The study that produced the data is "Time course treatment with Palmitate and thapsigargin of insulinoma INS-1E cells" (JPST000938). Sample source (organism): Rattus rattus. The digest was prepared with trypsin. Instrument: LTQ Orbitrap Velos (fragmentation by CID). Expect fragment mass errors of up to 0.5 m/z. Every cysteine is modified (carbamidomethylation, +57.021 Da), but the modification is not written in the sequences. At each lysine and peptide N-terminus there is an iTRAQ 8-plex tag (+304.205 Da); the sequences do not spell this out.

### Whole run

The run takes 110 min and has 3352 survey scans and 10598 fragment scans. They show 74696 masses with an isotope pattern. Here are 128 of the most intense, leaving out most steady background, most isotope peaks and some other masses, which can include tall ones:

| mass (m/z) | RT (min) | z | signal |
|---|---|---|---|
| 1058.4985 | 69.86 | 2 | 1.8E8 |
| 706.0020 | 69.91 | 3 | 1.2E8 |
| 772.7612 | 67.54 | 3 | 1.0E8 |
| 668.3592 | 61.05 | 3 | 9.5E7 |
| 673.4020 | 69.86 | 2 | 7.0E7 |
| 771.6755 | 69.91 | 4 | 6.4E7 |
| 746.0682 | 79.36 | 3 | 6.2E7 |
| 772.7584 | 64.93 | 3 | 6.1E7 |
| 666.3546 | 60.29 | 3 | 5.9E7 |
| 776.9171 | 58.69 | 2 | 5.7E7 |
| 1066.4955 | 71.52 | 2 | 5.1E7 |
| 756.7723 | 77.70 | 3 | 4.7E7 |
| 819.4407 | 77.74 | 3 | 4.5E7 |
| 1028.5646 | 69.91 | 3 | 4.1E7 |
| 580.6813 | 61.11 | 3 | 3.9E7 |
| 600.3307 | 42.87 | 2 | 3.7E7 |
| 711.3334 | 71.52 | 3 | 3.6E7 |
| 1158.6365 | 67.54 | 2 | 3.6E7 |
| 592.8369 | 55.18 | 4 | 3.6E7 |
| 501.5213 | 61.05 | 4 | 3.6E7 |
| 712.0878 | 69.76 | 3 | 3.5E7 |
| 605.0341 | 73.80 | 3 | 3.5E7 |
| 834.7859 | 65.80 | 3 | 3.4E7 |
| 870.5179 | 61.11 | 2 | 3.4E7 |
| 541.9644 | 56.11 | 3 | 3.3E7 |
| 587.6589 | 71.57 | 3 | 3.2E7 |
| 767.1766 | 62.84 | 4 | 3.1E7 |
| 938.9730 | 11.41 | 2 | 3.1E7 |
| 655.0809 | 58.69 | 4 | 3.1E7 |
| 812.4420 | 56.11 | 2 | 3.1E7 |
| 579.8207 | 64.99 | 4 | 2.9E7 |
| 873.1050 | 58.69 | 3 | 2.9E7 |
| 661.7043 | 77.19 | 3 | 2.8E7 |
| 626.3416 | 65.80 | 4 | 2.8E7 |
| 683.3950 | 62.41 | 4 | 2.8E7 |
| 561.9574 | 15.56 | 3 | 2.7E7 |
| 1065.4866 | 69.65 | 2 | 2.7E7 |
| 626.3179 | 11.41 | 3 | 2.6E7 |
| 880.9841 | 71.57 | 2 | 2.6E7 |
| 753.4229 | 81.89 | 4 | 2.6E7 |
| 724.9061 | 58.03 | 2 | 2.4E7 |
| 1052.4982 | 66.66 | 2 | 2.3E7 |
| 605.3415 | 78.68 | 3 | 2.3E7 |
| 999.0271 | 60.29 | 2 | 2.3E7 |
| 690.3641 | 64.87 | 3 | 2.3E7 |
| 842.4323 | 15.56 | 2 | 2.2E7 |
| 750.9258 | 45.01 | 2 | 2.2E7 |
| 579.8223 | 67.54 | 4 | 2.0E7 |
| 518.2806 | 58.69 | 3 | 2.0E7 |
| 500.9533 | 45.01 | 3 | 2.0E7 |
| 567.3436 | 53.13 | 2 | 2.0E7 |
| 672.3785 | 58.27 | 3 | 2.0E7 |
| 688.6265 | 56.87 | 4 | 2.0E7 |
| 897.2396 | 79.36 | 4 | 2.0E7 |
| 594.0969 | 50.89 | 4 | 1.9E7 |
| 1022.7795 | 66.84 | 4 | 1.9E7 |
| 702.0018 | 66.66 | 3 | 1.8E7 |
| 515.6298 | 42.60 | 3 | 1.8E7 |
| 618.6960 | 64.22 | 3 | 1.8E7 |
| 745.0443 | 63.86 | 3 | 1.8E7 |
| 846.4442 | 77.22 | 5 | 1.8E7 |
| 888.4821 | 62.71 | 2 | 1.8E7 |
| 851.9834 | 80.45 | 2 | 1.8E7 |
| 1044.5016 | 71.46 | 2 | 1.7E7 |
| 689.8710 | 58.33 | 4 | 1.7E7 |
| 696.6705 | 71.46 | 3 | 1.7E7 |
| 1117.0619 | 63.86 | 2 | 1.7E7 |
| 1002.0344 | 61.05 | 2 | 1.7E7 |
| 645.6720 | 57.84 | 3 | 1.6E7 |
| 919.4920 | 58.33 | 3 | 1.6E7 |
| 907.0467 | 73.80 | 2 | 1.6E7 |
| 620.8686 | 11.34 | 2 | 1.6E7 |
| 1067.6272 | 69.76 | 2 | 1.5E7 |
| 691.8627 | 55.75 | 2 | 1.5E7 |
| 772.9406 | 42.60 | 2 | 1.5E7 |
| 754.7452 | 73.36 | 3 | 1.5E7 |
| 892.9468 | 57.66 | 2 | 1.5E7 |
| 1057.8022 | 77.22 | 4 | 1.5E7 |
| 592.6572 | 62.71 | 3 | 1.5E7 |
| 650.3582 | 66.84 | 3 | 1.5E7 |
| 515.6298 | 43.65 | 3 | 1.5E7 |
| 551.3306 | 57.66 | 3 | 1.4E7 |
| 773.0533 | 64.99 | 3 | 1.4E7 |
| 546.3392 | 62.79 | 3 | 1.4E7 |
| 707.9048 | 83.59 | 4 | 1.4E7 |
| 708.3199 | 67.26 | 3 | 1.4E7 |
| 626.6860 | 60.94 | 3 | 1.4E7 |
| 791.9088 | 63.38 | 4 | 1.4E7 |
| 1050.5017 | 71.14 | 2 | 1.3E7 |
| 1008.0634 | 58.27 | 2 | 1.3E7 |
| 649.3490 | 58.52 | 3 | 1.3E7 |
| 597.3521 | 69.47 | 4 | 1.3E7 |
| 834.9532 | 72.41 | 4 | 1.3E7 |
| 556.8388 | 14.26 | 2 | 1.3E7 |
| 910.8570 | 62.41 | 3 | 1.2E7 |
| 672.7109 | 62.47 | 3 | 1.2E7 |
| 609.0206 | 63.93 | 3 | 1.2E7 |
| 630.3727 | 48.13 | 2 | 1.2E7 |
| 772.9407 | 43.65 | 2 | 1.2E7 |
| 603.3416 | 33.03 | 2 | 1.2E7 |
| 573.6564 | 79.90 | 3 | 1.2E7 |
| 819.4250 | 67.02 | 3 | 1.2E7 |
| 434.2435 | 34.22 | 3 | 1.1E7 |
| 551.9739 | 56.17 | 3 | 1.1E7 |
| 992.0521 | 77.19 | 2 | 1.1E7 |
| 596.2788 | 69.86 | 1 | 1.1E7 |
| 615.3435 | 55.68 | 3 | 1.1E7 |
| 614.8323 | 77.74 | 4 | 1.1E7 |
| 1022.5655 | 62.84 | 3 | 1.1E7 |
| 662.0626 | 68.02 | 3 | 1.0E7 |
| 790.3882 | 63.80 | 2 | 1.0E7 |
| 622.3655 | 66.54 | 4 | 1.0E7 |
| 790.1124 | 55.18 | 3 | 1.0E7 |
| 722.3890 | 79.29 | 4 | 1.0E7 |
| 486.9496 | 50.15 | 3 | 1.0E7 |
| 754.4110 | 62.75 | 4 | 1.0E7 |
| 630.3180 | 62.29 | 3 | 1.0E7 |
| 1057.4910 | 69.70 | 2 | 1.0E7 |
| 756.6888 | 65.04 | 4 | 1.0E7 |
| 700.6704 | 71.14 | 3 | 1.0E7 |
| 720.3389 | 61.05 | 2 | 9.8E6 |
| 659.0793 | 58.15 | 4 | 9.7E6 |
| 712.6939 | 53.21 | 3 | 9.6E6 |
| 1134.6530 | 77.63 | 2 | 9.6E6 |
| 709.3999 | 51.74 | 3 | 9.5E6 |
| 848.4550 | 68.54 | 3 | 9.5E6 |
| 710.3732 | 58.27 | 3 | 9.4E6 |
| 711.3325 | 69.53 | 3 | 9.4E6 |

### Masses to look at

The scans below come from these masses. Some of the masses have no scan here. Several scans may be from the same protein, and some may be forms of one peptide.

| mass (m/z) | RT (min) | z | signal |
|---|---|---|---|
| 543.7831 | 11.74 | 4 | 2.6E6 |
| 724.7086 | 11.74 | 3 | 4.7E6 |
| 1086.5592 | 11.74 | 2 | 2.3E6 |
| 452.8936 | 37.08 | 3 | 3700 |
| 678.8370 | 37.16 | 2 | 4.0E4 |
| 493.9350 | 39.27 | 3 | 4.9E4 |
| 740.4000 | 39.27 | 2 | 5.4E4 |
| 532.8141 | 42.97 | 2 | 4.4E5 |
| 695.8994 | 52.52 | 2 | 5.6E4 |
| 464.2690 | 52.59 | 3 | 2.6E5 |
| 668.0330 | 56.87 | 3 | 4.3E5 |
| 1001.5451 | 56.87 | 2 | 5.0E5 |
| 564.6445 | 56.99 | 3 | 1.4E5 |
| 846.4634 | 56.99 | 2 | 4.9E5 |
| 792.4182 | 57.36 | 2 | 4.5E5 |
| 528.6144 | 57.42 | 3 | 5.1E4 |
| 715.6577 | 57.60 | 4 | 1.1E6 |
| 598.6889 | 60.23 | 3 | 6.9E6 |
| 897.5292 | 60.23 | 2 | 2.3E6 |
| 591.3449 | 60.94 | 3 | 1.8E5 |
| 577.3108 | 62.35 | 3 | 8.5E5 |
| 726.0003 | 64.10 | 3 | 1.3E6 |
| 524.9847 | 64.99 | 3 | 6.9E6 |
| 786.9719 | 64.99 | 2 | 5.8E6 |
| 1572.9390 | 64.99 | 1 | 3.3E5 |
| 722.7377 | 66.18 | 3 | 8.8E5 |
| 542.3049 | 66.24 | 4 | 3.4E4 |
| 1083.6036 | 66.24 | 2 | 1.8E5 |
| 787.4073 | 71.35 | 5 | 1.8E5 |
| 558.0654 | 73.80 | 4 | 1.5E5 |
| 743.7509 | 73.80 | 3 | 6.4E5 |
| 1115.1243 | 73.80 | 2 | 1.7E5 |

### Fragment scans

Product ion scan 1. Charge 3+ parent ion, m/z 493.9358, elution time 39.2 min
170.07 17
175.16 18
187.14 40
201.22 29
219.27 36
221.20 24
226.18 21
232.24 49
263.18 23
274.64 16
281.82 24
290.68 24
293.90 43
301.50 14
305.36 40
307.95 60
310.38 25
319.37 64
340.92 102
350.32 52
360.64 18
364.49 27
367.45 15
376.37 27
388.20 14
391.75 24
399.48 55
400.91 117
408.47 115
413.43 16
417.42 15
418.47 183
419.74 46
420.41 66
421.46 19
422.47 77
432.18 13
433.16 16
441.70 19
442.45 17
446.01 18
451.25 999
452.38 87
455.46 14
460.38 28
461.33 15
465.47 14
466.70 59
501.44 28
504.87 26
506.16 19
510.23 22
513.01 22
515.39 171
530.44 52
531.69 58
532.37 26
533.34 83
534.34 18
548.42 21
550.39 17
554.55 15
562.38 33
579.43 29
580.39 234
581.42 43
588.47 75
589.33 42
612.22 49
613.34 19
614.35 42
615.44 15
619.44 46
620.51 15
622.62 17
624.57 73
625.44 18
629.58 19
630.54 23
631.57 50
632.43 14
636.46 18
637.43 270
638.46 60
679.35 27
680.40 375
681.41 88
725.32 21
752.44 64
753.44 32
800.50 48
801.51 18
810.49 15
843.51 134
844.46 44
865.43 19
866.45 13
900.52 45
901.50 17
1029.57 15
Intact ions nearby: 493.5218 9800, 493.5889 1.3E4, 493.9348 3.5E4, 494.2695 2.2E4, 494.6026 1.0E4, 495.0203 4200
Peaks accounted for:
580.39 y2
637.43 y3
800.50 y4
400.91 y4²⁺
418.47 b1
533.34 b2
680.40 b3
340.92 b3²⁺
843.51 b4
900.52 b5
562.38 y2-H2O
619.44 y3-H2O
515.39 b2-H2O or b6²⁺
534.34 b2 isotope
581.42 y2 isotope
620.51 y3-H2O isotope
638.46 y3 isotope
681.41 b3 isotope
801.51 y4 isotope
844.46 b4 isotope
901.50 b5 isotope
Peptide matches:
1) LDM(ox)YGEK | confident, 99%
Source protein: AP-3 complex subunit mu-1 (Ap3m1, P53676, Rattus norvegicus) (or a close relative)

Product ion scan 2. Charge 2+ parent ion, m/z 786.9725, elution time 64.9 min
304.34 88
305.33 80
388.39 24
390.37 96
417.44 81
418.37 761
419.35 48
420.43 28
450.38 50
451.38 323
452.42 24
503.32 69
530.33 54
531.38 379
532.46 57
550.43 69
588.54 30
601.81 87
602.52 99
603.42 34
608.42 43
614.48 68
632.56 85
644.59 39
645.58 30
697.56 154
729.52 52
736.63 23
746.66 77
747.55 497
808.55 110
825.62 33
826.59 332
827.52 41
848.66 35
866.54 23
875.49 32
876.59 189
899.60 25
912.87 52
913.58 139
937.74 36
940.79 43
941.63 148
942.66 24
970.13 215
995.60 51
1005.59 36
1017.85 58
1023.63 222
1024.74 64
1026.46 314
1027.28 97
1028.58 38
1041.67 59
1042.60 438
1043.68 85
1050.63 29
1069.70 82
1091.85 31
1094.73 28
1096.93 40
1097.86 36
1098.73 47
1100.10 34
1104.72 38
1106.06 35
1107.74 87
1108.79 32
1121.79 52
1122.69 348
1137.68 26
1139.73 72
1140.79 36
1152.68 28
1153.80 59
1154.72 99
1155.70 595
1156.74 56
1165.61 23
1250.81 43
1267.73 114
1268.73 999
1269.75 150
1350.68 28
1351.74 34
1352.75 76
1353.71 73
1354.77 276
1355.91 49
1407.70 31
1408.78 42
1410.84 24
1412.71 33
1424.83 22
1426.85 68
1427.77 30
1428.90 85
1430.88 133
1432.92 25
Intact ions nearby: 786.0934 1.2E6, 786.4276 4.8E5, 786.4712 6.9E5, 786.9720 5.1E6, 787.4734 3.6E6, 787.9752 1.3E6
Peaks accounted for:
451.38 y1
550.43 y2
697.56 y3
826.59 y4
941.63 y5
1042.60 y6
1155.70 y7
418.37 b1
531.38 b2
632.56 b3
747.55 b4
876.59 b5
1023.63 b6
1122.69 b7
808.55 y4-H2O
1137.68 y7-H2O
614.48 b3-H2O
729.52 b4-H2O
1005.59 b6-H2O
1104.72 b7-H2O
390.37 a1
995.60 a6
1094.73 a7
419.35 b1 isotope
452.42 y1 isotope
827.52 y4 isotope
942.66 y5 isotope
1024.74 b6 isotope
1043.68 y6 isotope
1156.74 y7 isotope
Peptide matches:
1) LITDEFVK | confident, 99%
Source protein: Trophinin (AABR07037520.1, M0R5Z6, Rattus norvegicus)

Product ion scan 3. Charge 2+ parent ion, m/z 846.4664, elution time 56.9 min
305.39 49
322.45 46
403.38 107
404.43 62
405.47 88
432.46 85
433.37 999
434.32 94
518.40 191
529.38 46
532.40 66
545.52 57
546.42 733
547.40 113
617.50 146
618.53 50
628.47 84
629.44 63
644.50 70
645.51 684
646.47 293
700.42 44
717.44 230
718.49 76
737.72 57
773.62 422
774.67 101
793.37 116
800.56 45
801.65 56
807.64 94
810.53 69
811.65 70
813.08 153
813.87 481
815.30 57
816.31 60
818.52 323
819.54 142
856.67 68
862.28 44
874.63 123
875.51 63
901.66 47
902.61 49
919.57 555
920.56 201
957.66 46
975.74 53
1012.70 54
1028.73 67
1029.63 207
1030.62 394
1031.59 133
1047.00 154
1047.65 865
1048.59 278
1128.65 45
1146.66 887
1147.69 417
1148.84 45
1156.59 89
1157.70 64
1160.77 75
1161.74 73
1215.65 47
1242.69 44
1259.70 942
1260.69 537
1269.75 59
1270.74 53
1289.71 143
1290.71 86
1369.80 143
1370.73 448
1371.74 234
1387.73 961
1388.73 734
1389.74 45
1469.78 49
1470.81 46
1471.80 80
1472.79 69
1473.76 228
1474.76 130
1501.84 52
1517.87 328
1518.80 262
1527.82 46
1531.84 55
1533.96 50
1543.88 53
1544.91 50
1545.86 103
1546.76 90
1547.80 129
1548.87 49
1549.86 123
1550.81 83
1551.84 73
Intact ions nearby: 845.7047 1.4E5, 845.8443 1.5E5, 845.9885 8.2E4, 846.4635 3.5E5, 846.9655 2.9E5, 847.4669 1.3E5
Peaks accounted for:
403.38 y3
532.40 y4
717.44 y6
818.52 y7
919.57 y8
1047.65 y9
1146.66 y10
1259.70 y11
433.37 b1
546.42 b2
645.51 b3
773.62 b4
874.63 b5
975.74 b6
1160.77 b8
1289.71 b9
1517.87 b11
700.42 y6-NH3
800.56 y7-H2O
1128.65 y10-H2O
1242.69 y11-NH3
529.38 b2-NH3
628.47 b3-NH3
856.67 b5-H2O
957.66 b6-H2O
1028.73 b7-H2O
1029.63 b7-NH3
405.47 a1
518.40 a2
617.50 a3
434.32 b1 isotope
547.40 b2 isotope
718.49 y6 isotope
774.67 b4 isotope
819.54 y7 isotope
875.51 b5 isotope
920.56 y8 isotope
1048.59 y9 isotope
1147.69 y10 isotope
1260.69 y11 isotope
1290.71 b9 isotope
1518.80 b11 isotope
Peptide matches:
1) QLVQTTANELDR | confident, 99%
Source protein: Signal transducer and activator of transcription (Stat2, Q5XI26, Rattus norvegicus)

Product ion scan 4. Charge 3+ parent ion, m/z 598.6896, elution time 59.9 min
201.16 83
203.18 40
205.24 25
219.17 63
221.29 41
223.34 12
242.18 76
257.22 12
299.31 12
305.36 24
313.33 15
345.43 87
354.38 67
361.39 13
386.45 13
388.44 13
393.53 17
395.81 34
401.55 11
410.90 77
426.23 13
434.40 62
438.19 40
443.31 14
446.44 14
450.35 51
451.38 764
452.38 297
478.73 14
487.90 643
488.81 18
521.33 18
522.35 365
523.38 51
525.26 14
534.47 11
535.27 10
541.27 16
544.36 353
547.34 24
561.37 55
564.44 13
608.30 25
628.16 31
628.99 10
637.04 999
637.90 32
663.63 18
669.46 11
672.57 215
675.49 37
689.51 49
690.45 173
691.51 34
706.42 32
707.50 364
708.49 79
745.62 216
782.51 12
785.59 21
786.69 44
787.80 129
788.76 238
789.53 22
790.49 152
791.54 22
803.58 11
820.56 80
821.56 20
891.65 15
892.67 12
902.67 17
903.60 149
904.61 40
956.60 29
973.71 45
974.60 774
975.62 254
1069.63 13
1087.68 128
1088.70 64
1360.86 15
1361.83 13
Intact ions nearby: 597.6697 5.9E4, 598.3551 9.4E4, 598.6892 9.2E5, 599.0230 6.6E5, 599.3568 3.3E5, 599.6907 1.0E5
Peaks accounted for:
451.38 y1
522.35 y2
707.50 y4
354.38 y4²⁺
820.56 y5
410.90 y5²⁺
891.65 y6
1360.86 y10
547.34 b2
675.49 b3
790.49 b4
903.60 b5
974.60 b6
487.90 b6²⁺
1087.68 b7
544.36 b7²⁺
637.04 b9²⁺
672.57 b10²⁺
561.37 y3-H2O
689.51 y4-H2O
690.45 y4-NH3
956.60 b6-H2O
523.38 y2 isotope
691.51 y4-NH3 isotope
708.49 y4 isotope
791.54 b4 isotope
821.56 y5 isotope
904.61 b5 isotope
975.62 b6 isotope
1088.70 b7 isotope
1361.83 y10 isotope
Peptide matches:
1) ELQDLALQGAK | confident, 99%
Source protein: Chromogranin-A (Chga, P10354, Rattus norvegicus)

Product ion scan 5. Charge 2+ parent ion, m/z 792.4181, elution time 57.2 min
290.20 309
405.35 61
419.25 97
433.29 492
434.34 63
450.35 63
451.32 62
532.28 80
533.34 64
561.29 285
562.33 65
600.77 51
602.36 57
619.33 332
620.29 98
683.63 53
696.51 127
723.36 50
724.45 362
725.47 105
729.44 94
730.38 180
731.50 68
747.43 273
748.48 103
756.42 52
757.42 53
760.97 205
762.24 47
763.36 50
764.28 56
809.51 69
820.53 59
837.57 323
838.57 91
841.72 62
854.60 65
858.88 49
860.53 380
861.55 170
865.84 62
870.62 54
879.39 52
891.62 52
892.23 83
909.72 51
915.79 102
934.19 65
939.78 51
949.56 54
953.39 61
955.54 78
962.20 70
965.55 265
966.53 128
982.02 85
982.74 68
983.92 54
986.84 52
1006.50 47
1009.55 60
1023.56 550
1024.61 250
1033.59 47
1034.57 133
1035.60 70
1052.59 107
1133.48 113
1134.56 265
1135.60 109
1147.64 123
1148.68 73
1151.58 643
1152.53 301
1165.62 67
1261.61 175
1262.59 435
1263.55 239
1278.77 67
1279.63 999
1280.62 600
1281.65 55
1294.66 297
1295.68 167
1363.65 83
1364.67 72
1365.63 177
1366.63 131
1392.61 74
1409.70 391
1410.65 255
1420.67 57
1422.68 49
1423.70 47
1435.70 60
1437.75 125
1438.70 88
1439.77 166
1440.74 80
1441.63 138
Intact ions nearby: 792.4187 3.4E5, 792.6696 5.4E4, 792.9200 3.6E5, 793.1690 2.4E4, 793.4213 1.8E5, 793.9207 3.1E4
Peaks accounted for:
290.20 y2
419.25 y3
532.28 y4
619.33 y5
747.43 y6
860.53 y7
1023.56 y8
1151.58 y9
433.29 b1
561.29 b2
724.45 b3
837.57 b4
965.55 b5
1052.59 b6
1165.62 b7
1294.66 b8
1409.70 b9
602.36 y5-NH3
729.44 y6-H2O
730.38 y6-NH3
1006.50 y8-NH3
1134.56 y9-NH3
820.53 b4-NH3
1034.57 b6-H2O
1147.64 b7-H2O
405.35 a1
696.51 a3
809.51 a4
434.34 b1 isotope
562.33 b2 isotope
620.29 y5 isotope
725.47 b3 isotope
731.50 y6-NH3 isotope
748.48 y6 isotope
838.57 b4 isotope
861.55 y7 isotope
966.53 b5 isotope
1024.61 y8 isotope
1135.60 y9-NH3 isotope
1152.53 y9 isotope
1295.68 b8 isotope
1410.65 b9 isotope
Peptide matches:
1) QQYLQSIEDR | confident, 99%
Source protein: Succinate dehydrogenase [ubiquinone] iron-sulfur subunit, mitochondrial (Sdhb, P21913, Rattus norvegicus)

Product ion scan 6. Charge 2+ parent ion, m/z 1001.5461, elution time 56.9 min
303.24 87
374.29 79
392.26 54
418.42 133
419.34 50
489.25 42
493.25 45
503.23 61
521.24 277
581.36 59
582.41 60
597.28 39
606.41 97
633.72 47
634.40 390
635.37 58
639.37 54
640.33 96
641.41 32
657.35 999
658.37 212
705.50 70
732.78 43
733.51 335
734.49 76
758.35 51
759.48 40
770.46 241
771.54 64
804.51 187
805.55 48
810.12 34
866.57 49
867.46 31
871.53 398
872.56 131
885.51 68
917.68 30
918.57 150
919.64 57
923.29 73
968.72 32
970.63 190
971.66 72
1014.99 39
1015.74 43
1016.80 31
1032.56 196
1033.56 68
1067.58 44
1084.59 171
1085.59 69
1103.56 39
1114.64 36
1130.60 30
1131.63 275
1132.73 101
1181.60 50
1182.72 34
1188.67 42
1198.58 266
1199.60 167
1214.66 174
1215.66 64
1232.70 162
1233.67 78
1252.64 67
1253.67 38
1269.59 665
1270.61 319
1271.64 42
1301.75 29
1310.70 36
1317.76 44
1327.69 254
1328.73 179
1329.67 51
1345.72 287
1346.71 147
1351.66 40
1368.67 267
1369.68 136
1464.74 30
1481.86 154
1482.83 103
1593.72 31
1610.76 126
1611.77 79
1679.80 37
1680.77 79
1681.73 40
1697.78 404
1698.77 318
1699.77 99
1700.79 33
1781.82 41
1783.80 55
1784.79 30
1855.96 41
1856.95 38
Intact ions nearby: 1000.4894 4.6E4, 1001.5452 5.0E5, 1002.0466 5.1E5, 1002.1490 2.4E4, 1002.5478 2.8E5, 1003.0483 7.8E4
Peaks accounted for:
303.24 y2
489.25 y4
657.35 y6
770.46 y7
871.53 y8
970.63 y9
1084.59 y10
1198.58 y11
1269.59 y12
1368.67 y13
1481.86 y14
1610.76 y15
392.26 b1
521.24 b2
634.40 b3
733.51 b4
804.51 b5
918.57 b6
1032.56 b7
1131.63 b8
1232.70 b9
1345.72 b10
639.37 y6-H2O
640.33 y6-NH3
1067.58 y10-NH3
1181.60 y11-NH3
1252.64 y12-NH3
1351.66 y13-NH3
1464.74 y14-NH3
503.23 b2-H2O
1114.64 b8-NH3
1214.66 b9-H2O
1327.69 b10-H2O
493.25 a2
606.41 a3
705.50 a4
1317.76 a10
641.41 y6-NH3 isotope
658.37 y6 isotope
734.49 b4 isotope
771.54 y7 isotope
805.55 b5 isotope
872.56 y8 isotope
919.64 b6 isotope
971.66 y9 isotope
1033.56 b7 isotope
1085.59 y10 isotope
1132.73 b8 isotope
1182.72 y11-NH3 isotope
1199.60 y11 isotope
1233.67 b9 isotope
1253.67 y12-NH3 isotope
1270.61 y12 isotope
1346.71 b10 isotope
1369.68 y13 isotope
1482.83 y14 isotope
1611.77 y15 isotope
Peptide matches:
1) SELVANNVTLPAGEQR | confident, 99%
Source protein: Lamina-associated polypeptide 2, isoform beta (Tmpo, Q62733, Rattus norvegicus)

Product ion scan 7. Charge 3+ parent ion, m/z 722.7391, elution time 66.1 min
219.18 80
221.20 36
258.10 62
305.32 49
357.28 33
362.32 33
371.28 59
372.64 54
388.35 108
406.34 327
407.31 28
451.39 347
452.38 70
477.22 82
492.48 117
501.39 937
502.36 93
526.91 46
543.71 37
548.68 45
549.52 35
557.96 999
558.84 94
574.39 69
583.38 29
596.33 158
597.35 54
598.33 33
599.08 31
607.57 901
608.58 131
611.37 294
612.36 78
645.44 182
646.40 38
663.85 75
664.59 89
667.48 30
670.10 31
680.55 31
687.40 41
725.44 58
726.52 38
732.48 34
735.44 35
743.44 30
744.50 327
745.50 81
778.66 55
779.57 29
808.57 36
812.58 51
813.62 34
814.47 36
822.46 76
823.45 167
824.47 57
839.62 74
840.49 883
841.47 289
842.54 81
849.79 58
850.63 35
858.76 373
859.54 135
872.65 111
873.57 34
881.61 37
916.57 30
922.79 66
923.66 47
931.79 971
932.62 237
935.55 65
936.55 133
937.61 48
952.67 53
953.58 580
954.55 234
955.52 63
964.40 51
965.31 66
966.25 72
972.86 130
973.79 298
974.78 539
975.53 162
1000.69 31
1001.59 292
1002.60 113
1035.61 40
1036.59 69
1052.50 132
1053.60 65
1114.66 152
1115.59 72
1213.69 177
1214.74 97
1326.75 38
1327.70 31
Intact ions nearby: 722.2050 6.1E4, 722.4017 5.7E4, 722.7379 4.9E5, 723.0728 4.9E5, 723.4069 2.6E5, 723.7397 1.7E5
Peaks accounted for:
451.39 y1
611.37 y2
725.44 y3
840.49 y4
953.58 y5
477.22 y5²⁺
1052.50 y6
583.38 y7²⁺
406.34 b1
574.39 b3
645.44 b4
744.50 b5
872.65 b6
1001.59 b7
501.39 b7²⁺
1114.66 b8
557.96 b8²⁺
1213.69 b9
607.57 b9²⁺
1326.75 b10
858.76 b13²⁺
822.46 y4-H2O
935.55 y5-H2O
936.55 y5-NH3
1035.61 y6-NH3
492.48 b7-H2O²⁺
823.45 y4-NH3 or y12-H2O²⁺
407.31 b1 isotope
452.38 y1 isotope
612.36 y2 isotope
646.40 b4 isotope
745.50 b5 isotope
841.47 y4 isotope
873.57 b6 isotope
937.61 y5-NH3 isotope
954.55 y5 isotope
1002.60 b7 isotope
1053.60 y6 isotope
1115.59 b8 isotope
1214.74 b9 isotope
1327.70 b10 isotope
Peptide matches:
1) TPAAVQELVLDNCK | confident, 99%
Source protein: Acidic leucine-rich nuclear phosphoprotein 32 family member B (Anp32b, Q9EST6, Rattus norvegicus)

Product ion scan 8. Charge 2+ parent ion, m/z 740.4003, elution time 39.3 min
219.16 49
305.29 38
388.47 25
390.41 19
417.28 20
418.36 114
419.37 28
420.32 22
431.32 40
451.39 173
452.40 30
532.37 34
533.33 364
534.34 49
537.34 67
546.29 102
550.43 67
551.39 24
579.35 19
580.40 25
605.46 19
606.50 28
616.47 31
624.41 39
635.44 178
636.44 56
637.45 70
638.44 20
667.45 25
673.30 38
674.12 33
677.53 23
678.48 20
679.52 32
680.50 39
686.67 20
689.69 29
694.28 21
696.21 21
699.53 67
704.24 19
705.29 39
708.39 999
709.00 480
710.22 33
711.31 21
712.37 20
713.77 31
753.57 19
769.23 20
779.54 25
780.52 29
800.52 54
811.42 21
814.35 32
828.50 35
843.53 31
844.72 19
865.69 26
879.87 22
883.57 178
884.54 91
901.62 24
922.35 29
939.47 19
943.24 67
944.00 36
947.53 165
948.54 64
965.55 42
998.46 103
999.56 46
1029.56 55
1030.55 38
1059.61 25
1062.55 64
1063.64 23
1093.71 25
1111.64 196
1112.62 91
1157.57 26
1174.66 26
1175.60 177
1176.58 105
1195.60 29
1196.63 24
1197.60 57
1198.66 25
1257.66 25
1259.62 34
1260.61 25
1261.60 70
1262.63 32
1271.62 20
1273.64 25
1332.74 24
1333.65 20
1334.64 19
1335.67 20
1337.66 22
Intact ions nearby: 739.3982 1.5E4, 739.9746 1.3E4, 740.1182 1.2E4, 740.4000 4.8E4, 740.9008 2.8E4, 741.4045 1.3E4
Same neutral mass as scan 1, at another charge and at about the same time. Recurring here: scan 1's b1, b2, b3, b4, y2, y3 and y4.
Peaks accounted for:
451.39 y1
580.40 y2
637.45 y3
800.52 y4
947.53 y5
1062.55 y6
418.36 b1
533.33 b2
680.50 b3
843.53 b4
1029.56 b6
419.37 b1 isotope
452.40 y1 isotope
534.34 b2 isotope
638.44 y3 isotope
844.72 b4 isotope
948.54 y5 isotope
1030.55 b6 isotope
1063.64 y6 isotope
Peptide matches:
1) LDM(ox)YGEK | probable, 90%
Source protein: AP-3 complex subunit mu-1 (Ap3m1, P53676, Rattus norvegicus) (or a close relative)

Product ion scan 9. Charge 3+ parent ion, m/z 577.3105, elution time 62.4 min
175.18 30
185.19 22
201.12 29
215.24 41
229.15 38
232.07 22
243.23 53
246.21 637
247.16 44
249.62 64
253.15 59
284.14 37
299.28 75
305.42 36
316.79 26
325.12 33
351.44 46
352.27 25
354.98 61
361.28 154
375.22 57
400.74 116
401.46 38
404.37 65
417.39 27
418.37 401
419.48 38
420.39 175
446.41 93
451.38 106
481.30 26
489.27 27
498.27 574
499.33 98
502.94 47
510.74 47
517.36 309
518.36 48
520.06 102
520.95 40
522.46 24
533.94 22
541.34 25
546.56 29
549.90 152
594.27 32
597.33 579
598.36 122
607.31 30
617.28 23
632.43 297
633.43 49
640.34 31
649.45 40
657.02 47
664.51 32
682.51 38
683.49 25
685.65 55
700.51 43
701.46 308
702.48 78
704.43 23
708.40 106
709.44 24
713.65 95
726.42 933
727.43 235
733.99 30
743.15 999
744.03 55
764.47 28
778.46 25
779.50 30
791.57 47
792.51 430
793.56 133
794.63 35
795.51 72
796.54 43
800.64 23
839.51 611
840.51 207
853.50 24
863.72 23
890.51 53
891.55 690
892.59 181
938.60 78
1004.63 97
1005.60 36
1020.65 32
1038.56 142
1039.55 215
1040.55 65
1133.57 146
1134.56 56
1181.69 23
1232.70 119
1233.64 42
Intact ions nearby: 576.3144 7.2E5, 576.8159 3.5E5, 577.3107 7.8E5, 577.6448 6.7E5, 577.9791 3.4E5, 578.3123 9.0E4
Peaks accounted for:
175.18 y1
246.21 y2
361.28 y3
498.27 y4
597.33 y5
726.42 y6
839.51 y7
420.39 y7²⁺
938.60 y8
549.90 y9²⁺
607.31 y10²⁺
657.02 y11²⁺
418.37 b1
517.36 b2
632.43 b3
792.51 b4
891.55 b5
446.41 b5²⁺
1004.63 b6
1133.57 b7
1232.70 b8
743.15 b10²⁺
778.46 b11²⁺
229.15 y2-NH3
481.30 y4-NH3
708.40 y6-H2O
419.48 b1 isotope
499.33 y4 isotope
518.36 b2 isotope
598.36 y5 isotope
633.43 b3 isotope
709.44 y6-H2O isotope
727.43 y6 isotope
793.56 b4 isotope
840.51 y7 isotope
892.59 b5 isotope
1005.60 b6 isotope
1134.56 b7 isotope
1233.64 b8 isotope
Peptide matches:
1) LVDCVIEVHDAR | confident, 99%
Source protein: Mitochondrial GTPase 1 (Mtg1, E9PTB3, Rattus norvegicus)

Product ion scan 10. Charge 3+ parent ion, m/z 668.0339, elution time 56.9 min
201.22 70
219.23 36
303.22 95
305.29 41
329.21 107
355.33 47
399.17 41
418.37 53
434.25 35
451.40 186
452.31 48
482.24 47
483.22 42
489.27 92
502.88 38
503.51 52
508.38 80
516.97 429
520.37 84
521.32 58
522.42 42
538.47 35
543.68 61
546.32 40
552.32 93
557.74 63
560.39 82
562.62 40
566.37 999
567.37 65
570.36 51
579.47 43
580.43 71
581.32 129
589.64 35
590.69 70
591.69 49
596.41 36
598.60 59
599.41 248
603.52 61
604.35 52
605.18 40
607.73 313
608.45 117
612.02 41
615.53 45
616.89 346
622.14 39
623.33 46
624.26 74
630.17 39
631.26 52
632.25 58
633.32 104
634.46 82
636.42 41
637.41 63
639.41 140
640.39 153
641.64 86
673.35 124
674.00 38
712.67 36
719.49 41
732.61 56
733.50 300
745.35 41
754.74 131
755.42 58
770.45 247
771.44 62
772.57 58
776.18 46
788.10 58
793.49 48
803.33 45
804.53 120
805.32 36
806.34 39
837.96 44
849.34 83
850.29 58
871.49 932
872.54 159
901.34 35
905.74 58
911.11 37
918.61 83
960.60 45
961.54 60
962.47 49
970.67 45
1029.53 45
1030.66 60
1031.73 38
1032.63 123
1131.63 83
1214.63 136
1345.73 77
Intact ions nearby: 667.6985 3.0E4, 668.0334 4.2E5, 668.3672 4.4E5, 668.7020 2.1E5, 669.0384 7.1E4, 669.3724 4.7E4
The same neutral mass as scan 6, at another charge and at about the same time. Shared peaks include that scan's b7, b8, b10, y2, y4, y7, y8 and y9.
Peaks accounted for:
303.22 y2
489.27 y4
560.39 y5
329.21 y6²⁺
770.45 y7
871.49 y8
970.67 y9
733.50 b4
804.53 b5
918.61 b6
1032.63 b7
516.97 b7²⁺
1131.63 b8
566.37 b8²⁺
616.89 b9²⁺
1345.73 b10
673.35 b10²⁺
639.41 y6-H2O
640.39 y6-NH3
1214.63 b9-H2O
607.73 b9-H2O²⁺
771.44 y7 isotope
872.54 y8 isotope
Peptide matches:
1) SELVANNVTLPAGEQR | confident, 99%
Source protein: Lamina-associated polypeptide 2, isoform beta (Tmpo, Q62733, Rattus norvegicus)

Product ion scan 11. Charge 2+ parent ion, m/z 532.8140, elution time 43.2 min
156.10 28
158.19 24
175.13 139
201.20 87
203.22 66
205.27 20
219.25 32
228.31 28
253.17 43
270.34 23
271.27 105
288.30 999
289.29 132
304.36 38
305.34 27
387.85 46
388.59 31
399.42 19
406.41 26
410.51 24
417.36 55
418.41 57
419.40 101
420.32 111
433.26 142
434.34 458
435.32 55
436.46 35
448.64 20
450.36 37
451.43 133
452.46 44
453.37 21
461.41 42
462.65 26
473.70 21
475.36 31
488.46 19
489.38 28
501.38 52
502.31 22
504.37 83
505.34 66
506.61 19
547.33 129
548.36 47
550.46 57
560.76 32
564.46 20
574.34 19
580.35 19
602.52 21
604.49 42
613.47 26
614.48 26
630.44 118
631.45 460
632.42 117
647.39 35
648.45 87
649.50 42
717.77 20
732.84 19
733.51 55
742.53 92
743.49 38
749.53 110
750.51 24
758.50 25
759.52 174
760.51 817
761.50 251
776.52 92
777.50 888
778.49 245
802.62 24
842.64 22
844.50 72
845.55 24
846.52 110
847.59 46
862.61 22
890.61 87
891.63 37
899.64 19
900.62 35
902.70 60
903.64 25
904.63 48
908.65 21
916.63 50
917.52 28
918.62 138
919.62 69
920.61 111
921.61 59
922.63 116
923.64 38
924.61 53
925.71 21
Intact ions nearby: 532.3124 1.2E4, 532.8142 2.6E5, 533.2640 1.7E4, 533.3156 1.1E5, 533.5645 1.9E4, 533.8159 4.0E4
Peaks accounted for: nothing assigned
Peptide matches: no reliable match

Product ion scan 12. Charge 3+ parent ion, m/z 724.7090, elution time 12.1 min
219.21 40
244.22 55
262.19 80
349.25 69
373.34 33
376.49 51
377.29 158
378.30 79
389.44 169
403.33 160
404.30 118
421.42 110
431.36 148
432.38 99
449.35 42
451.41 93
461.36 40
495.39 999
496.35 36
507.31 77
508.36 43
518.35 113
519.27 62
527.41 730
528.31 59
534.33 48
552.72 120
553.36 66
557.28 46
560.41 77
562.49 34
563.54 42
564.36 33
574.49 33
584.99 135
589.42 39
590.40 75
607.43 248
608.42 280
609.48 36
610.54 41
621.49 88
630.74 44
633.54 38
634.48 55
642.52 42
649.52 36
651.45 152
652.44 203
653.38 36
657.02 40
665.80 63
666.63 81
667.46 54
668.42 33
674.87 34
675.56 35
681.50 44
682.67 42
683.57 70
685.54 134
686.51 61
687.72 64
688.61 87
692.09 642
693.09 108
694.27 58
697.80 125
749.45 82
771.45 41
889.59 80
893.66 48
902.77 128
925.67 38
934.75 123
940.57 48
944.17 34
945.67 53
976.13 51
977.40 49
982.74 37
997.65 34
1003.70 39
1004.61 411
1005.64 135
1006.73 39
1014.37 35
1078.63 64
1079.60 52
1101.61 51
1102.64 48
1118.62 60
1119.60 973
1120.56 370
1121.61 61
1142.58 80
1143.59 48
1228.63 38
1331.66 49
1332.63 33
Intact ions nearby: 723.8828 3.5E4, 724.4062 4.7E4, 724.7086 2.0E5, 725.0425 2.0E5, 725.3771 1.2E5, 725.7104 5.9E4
Peaks accounted for:
451.41 y1
685.54 y3
421.42 y4²⁺
527.41 y6²⁺
584.99 y7²⁺
642.52 y8²⁺
461.36 b1
574.49 b2
889.59 b5
1004.61 b6
1119.60 b7
560.41 b7²⁺
1331.66 b9
666.63 b9²⁺
518.35 y6-H2O²⁺
675.56 a3
1005.64 b6 isotope
1120.56 b7 isotope
1332.63 b9 isotope
Peptide matches:
1) RLEGEDDPDRSM(ox)K | confident, 99%
Source protein: Chromogranin-A (Chga, P10354, Rattus norvegicus)

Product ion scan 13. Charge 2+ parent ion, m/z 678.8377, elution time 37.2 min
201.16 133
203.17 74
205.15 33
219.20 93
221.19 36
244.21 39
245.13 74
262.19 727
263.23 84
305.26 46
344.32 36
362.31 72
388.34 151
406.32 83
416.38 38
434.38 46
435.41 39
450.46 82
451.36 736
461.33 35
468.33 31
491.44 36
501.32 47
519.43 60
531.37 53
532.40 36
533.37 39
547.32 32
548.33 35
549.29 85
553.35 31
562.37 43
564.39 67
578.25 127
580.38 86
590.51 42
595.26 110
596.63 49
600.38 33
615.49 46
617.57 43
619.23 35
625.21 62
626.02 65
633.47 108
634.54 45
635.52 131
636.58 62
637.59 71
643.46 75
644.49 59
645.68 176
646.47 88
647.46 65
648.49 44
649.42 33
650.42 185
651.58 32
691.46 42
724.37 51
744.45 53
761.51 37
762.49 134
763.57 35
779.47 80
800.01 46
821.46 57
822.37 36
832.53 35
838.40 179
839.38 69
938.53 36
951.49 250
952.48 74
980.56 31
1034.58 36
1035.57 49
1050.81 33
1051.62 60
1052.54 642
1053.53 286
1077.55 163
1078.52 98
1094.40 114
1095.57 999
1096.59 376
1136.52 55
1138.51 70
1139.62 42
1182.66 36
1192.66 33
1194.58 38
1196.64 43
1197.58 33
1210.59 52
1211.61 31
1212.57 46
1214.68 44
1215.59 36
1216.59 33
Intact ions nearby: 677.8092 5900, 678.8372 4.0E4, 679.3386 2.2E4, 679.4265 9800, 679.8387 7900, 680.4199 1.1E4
Peaks accounted for:
262.19 y2
595.26 y4
724.37 y5
838.40 y6
951.49 y7
406.32 b1
519.43 b2
633.47 b3
762.49 b4
980.56 b5
1095.57 b6
1182.66 b7
244.21 y2-H2O
245.13 y2-NH3
578.25 y4-NH3
501.32 b2-H2O
615.49 b3-H2O
744.45 b4-H2O
1077.55 b6-H2O
491.44 a2
634.54 b3 isotope
763.57 b4 isotope
839.38 y6 isotope
952.48 y7 isotope
1096.59 b6 isotope
Peptide matches:
1) TLNEW(diox)DSR | probable, 90%
Source protein: Eukaryotic translation initiation factor 3 subunit D (Eif3d, Q6AYK8, Rattus norvegicus)

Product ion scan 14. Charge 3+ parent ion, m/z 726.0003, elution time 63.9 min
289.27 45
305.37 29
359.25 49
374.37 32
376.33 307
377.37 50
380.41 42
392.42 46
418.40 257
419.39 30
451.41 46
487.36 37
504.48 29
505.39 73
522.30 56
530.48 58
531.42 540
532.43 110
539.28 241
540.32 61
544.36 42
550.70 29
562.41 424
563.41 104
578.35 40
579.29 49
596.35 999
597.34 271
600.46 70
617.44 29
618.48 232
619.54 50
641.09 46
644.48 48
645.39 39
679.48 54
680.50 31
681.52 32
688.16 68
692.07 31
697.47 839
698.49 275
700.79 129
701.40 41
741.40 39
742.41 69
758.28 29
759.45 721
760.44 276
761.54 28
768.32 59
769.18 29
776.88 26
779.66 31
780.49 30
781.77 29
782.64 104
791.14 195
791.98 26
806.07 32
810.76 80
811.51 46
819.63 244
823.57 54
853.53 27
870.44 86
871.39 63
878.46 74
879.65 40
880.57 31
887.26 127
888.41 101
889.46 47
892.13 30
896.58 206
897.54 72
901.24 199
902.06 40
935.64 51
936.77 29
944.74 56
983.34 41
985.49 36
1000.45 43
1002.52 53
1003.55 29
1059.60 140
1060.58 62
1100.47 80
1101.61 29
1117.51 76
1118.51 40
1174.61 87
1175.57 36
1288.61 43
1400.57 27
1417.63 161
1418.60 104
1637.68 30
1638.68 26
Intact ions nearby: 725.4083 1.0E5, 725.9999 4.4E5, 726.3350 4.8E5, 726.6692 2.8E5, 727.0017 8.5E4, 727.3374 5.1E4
Peaks accounted for:
289.27 y3
1002.52 y11
1059.60 y12
644.48 y16²⁺
617.44 b4
1117.51 b12
1174.61 b13
376.33 y4 or b1
901.24 b20²⁺ or y23²⁺
1118.51 b12 isotope
1175.57 b13 isotope
Peptide matches:
1) APSGGGTGGGGGGPASCGPGSGGR | possible, 50%
Source protein: 3'-5' RNA helicase YTHDC2 (Ythdc2, A0A8I5ZKH1, Rattus norvegicus), if the peptide is right

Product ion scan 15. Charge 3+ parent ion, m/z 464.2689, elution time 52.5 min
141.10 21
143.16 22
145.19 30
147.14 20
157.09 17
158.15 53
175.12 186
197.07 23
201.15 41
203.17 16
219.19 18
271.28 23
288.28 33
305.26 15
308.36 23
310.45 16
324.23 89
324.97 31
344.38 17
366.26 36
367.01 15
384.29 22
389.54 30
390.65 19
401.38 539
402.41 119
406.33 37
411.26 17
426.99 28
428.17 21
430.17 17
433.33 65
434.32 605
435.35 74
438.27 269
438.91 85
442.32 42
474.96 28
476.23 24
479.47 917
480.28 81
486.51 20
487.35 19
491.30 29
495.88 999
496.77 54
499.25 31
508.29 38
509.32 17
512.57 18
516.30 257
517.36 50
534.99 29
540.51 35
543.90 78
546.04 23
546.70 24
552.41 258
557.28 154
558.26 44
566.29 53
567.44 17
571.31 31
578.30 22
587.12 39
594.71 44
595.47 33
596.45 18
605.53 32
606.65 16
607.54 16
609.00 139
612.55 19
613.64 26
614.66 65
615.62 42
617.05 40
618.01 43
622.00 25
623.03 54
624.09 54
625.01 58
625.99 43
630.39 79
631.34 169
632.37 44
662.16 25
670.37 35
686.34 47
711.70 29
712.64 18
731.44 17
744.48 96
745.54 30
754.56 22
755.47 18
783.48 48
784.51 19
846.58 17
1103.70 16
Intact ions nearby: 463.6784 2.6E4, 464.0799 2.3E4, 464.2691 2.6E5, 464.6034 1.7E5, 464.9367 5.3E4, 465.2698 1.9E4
Peaks accounted for:
175.12 y1
288.28 y2
401.38 y3
516.30 y4
631.34 y5
744.48 y6
479.47 y8²⁺
434.32 b1
491.30 b2
324.23 b3²⁺
438.27 b5²⁺
495.88 b6²⁺
552.41 b7²⁺
609.00 b8²⁺
158.15 y1-NH3
384.29 y3-NH3
630.39 b3-NH3
406.33 a1
402.41 y3 isotope
435.35 b1 isotope
517.36 y4 isotope
632.37 y5 isotope
745.54 y6 isotope
Peptide matches:
1) EGRIDDLLR | confident, 98%
Source protein: Tousled-like kinase 2 (Tlk2, A0A8I5ZZQ4, Rattus norvegicus)

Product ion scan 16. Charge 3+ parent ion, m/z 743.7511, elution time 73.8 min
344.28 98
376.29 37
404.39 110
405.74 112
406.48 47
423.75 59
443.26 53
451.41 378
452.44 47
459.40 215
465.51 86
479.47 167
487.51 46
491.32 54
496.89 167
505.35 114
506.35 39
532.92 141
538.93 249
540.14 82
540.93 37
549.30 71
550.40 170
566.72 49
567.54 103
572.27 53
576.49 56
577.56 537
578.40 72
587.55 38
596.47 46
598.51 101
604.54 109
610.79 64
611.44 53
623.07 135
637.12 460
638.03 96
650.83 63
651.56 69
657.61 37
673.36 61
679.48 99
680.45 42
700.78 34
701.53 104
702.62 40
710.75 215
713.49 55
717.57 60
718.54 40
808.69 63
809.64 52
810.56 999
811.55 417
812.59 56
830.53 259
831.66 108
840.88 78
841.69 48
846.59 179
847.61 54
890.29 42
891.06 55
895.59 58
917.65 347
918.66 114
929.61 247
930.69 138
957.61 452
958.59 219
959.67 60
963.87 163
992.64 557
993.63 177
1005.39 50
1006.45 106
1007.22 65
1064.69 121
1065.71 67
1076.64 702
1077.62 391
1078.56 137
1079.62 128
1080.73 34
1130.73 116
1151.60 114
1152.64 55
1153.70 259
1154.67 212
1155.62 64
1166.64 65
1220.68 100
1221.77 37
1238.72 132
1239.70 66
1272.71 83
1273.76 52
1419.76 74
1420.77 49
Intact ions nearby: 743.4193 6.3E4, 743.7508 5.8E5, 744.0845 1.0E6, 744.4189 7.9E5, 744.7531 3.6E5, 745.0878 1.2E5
Peaks accounted for:
451.41 y1
598.51 y2
713.49 y3
810.56 y4
405.74 y4²⁺
957.61 y5
479.47 y5²⁺
1153.70 y7
577.56 y7²⁺
650.83 y8²⁺
404.39 b1
505.35 b2
701.53 b4
830.53 b5
929.61 b6
465.51 b6²⁺
1076.64 b7
538.93 b7²⁺
587.55 b8²⁺
1272.71 b9
637.12 b9²⁺
1419.76 b10
710.75 b10²⁺
376.29 a1
452.44 y1 isotope
506.35 b2 isotope
702.62 b4 isotope
811.55 y4 isotope
831.66 b5 isotope
930.69 b6 isotope
958.59 y5 isotope
1077.62 b7 isotope
1154.67 y7 isotope
1273.76 b9 isotope
1420.77 b10 isotope
Peptide matches:
1) VTPVEVM(ox)PVFPDFK | confident, 99%
Source protein: RNA polymerase II-associated factor 1 homolog (Paf1, Q4V886, Rattus norvegicus)

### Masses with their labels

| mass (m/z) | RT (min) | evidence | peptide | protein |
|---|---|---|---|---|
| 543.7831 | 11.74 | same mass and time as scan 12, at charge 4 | RLEGEDDPDRSM(ox)K | Chga |
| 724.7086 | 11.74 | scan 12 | RLEGEDDPDRSM(ox)K | Chga |
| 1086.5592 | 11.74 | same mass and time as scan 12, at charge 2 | RLEGEDDPDRSM(ox)K | Chga |
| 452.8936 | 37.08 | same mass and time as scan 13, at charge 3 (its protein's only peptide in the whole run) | TLNEW(diox)DSR | Eif3d (rests on one peptide) |
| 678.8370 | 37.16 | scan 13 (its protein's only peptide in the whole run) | TLNEW(diox)DSR | Eif3d (rests on one peptide) |
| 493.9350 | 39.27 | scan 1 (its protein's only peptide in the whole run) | LDM(ox)YGEK | Ap3m1 (or a close relative) (rests on one peptide) |
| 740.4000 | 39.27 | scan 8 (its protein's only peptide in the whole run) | LDM(ox)YGEK | Ap3m1 (or a close relative) (rests on one peptide) |
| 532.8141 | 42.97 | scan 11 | unassigned | - |
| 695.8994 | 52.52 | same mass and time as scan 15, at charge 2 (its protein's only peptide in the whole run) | EGRIDDLLR | Tlk2 (rests on one peptide) |
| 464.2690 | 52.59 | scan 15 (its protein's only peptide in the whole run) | EGRIDDLLR | Tlk2 (rests on one peptide) |
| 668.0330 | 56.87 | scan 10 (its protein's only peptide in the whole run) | SELVANNVTLPAGEQR | Tmpo (rests on one peptide) |
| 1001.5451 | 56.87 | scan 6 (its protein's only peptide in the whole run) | SELVANNVTLPAGEQR | Tmpo (rests on one peptide) |
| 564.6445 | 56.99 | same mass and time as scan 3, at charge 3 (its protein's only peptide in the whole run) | QLVQTTANELDR | Stat2 (rests on one peptide) |
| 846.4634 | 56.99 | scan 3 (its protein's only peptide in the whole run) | QLVQTTANELDR | Stat2 (rests on one peptide) |
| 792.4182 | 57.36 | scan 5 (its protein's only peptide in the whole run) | QQYLQSIEDR | Sdhb (rests on one peptide) |
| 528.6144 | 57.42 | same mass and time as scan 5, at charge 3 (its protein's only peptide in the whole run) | QQYLQSIEDR | Sdhb (rests on one peptide) |
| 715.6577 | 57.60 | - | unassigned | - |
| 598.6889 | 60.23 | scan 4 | ELQDLALQGAK | Chga |
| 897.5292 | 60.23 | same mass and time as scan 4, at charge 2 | ELQDLALQGAK | Chga |
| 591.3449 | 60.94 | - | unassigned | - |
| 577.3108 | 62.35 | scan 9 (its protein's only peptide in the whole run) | LVDCVIEVHDAR | Mtg1 (rests on one peptide) |
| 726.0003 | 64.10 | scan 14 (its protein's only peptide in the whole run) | APSGGGTGGGGGGPASCGPGSGGR (uncertain) | Ythdc2, if the peptide is right (rests on one peptide) |
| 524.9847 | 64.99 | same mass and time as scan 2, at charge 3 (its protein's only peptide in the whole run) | LITDEFVK | Trophinin (M0R5Z6) (rests on one peptide) |
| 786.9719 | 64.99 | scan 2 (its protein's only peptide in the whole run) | LITDEFVK | Trophinin (M0R5Z6) (rests on one peptide) |
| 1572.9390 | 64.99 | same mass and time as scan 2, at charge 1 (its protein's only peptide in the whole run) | LITDEFVK | Trophinin (M0R5Z6) (rests on one peptide) |
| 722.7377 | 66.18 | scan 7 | TPAAVQELVLDNCK | Anp32b |
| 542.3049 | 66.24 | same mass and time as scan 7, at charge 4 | TPAAVQELVLDNCK | Anp32b |
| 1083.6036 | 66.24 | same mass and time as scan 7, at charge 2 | TPAAVQELVLDNCK | Anp32b |
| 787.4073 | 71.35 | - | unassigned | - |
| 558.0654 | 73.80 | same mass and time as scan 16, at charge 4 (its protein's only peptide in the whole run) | VTPVEVM(ox)PVFPDFK | Paf1 (rests on one peptide) |
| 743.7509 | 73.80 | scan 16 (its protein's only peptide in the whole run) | VTPVEVM(ox)PVFPDFK | Paf1 (rests on one peptide) |
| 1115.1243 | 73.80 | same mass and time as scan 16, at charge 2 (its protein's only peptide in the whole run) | VTPVEVM(ox)PVFPDFK | Paf1 (rests on one peptide) |

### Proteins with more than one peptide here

- Scans 4 and 12: 2 peptides of Chromogranin-A (Chga, P10354, Rattus norvegicus). These scans cover residues 78-88 and 376-388 of its 466 residues.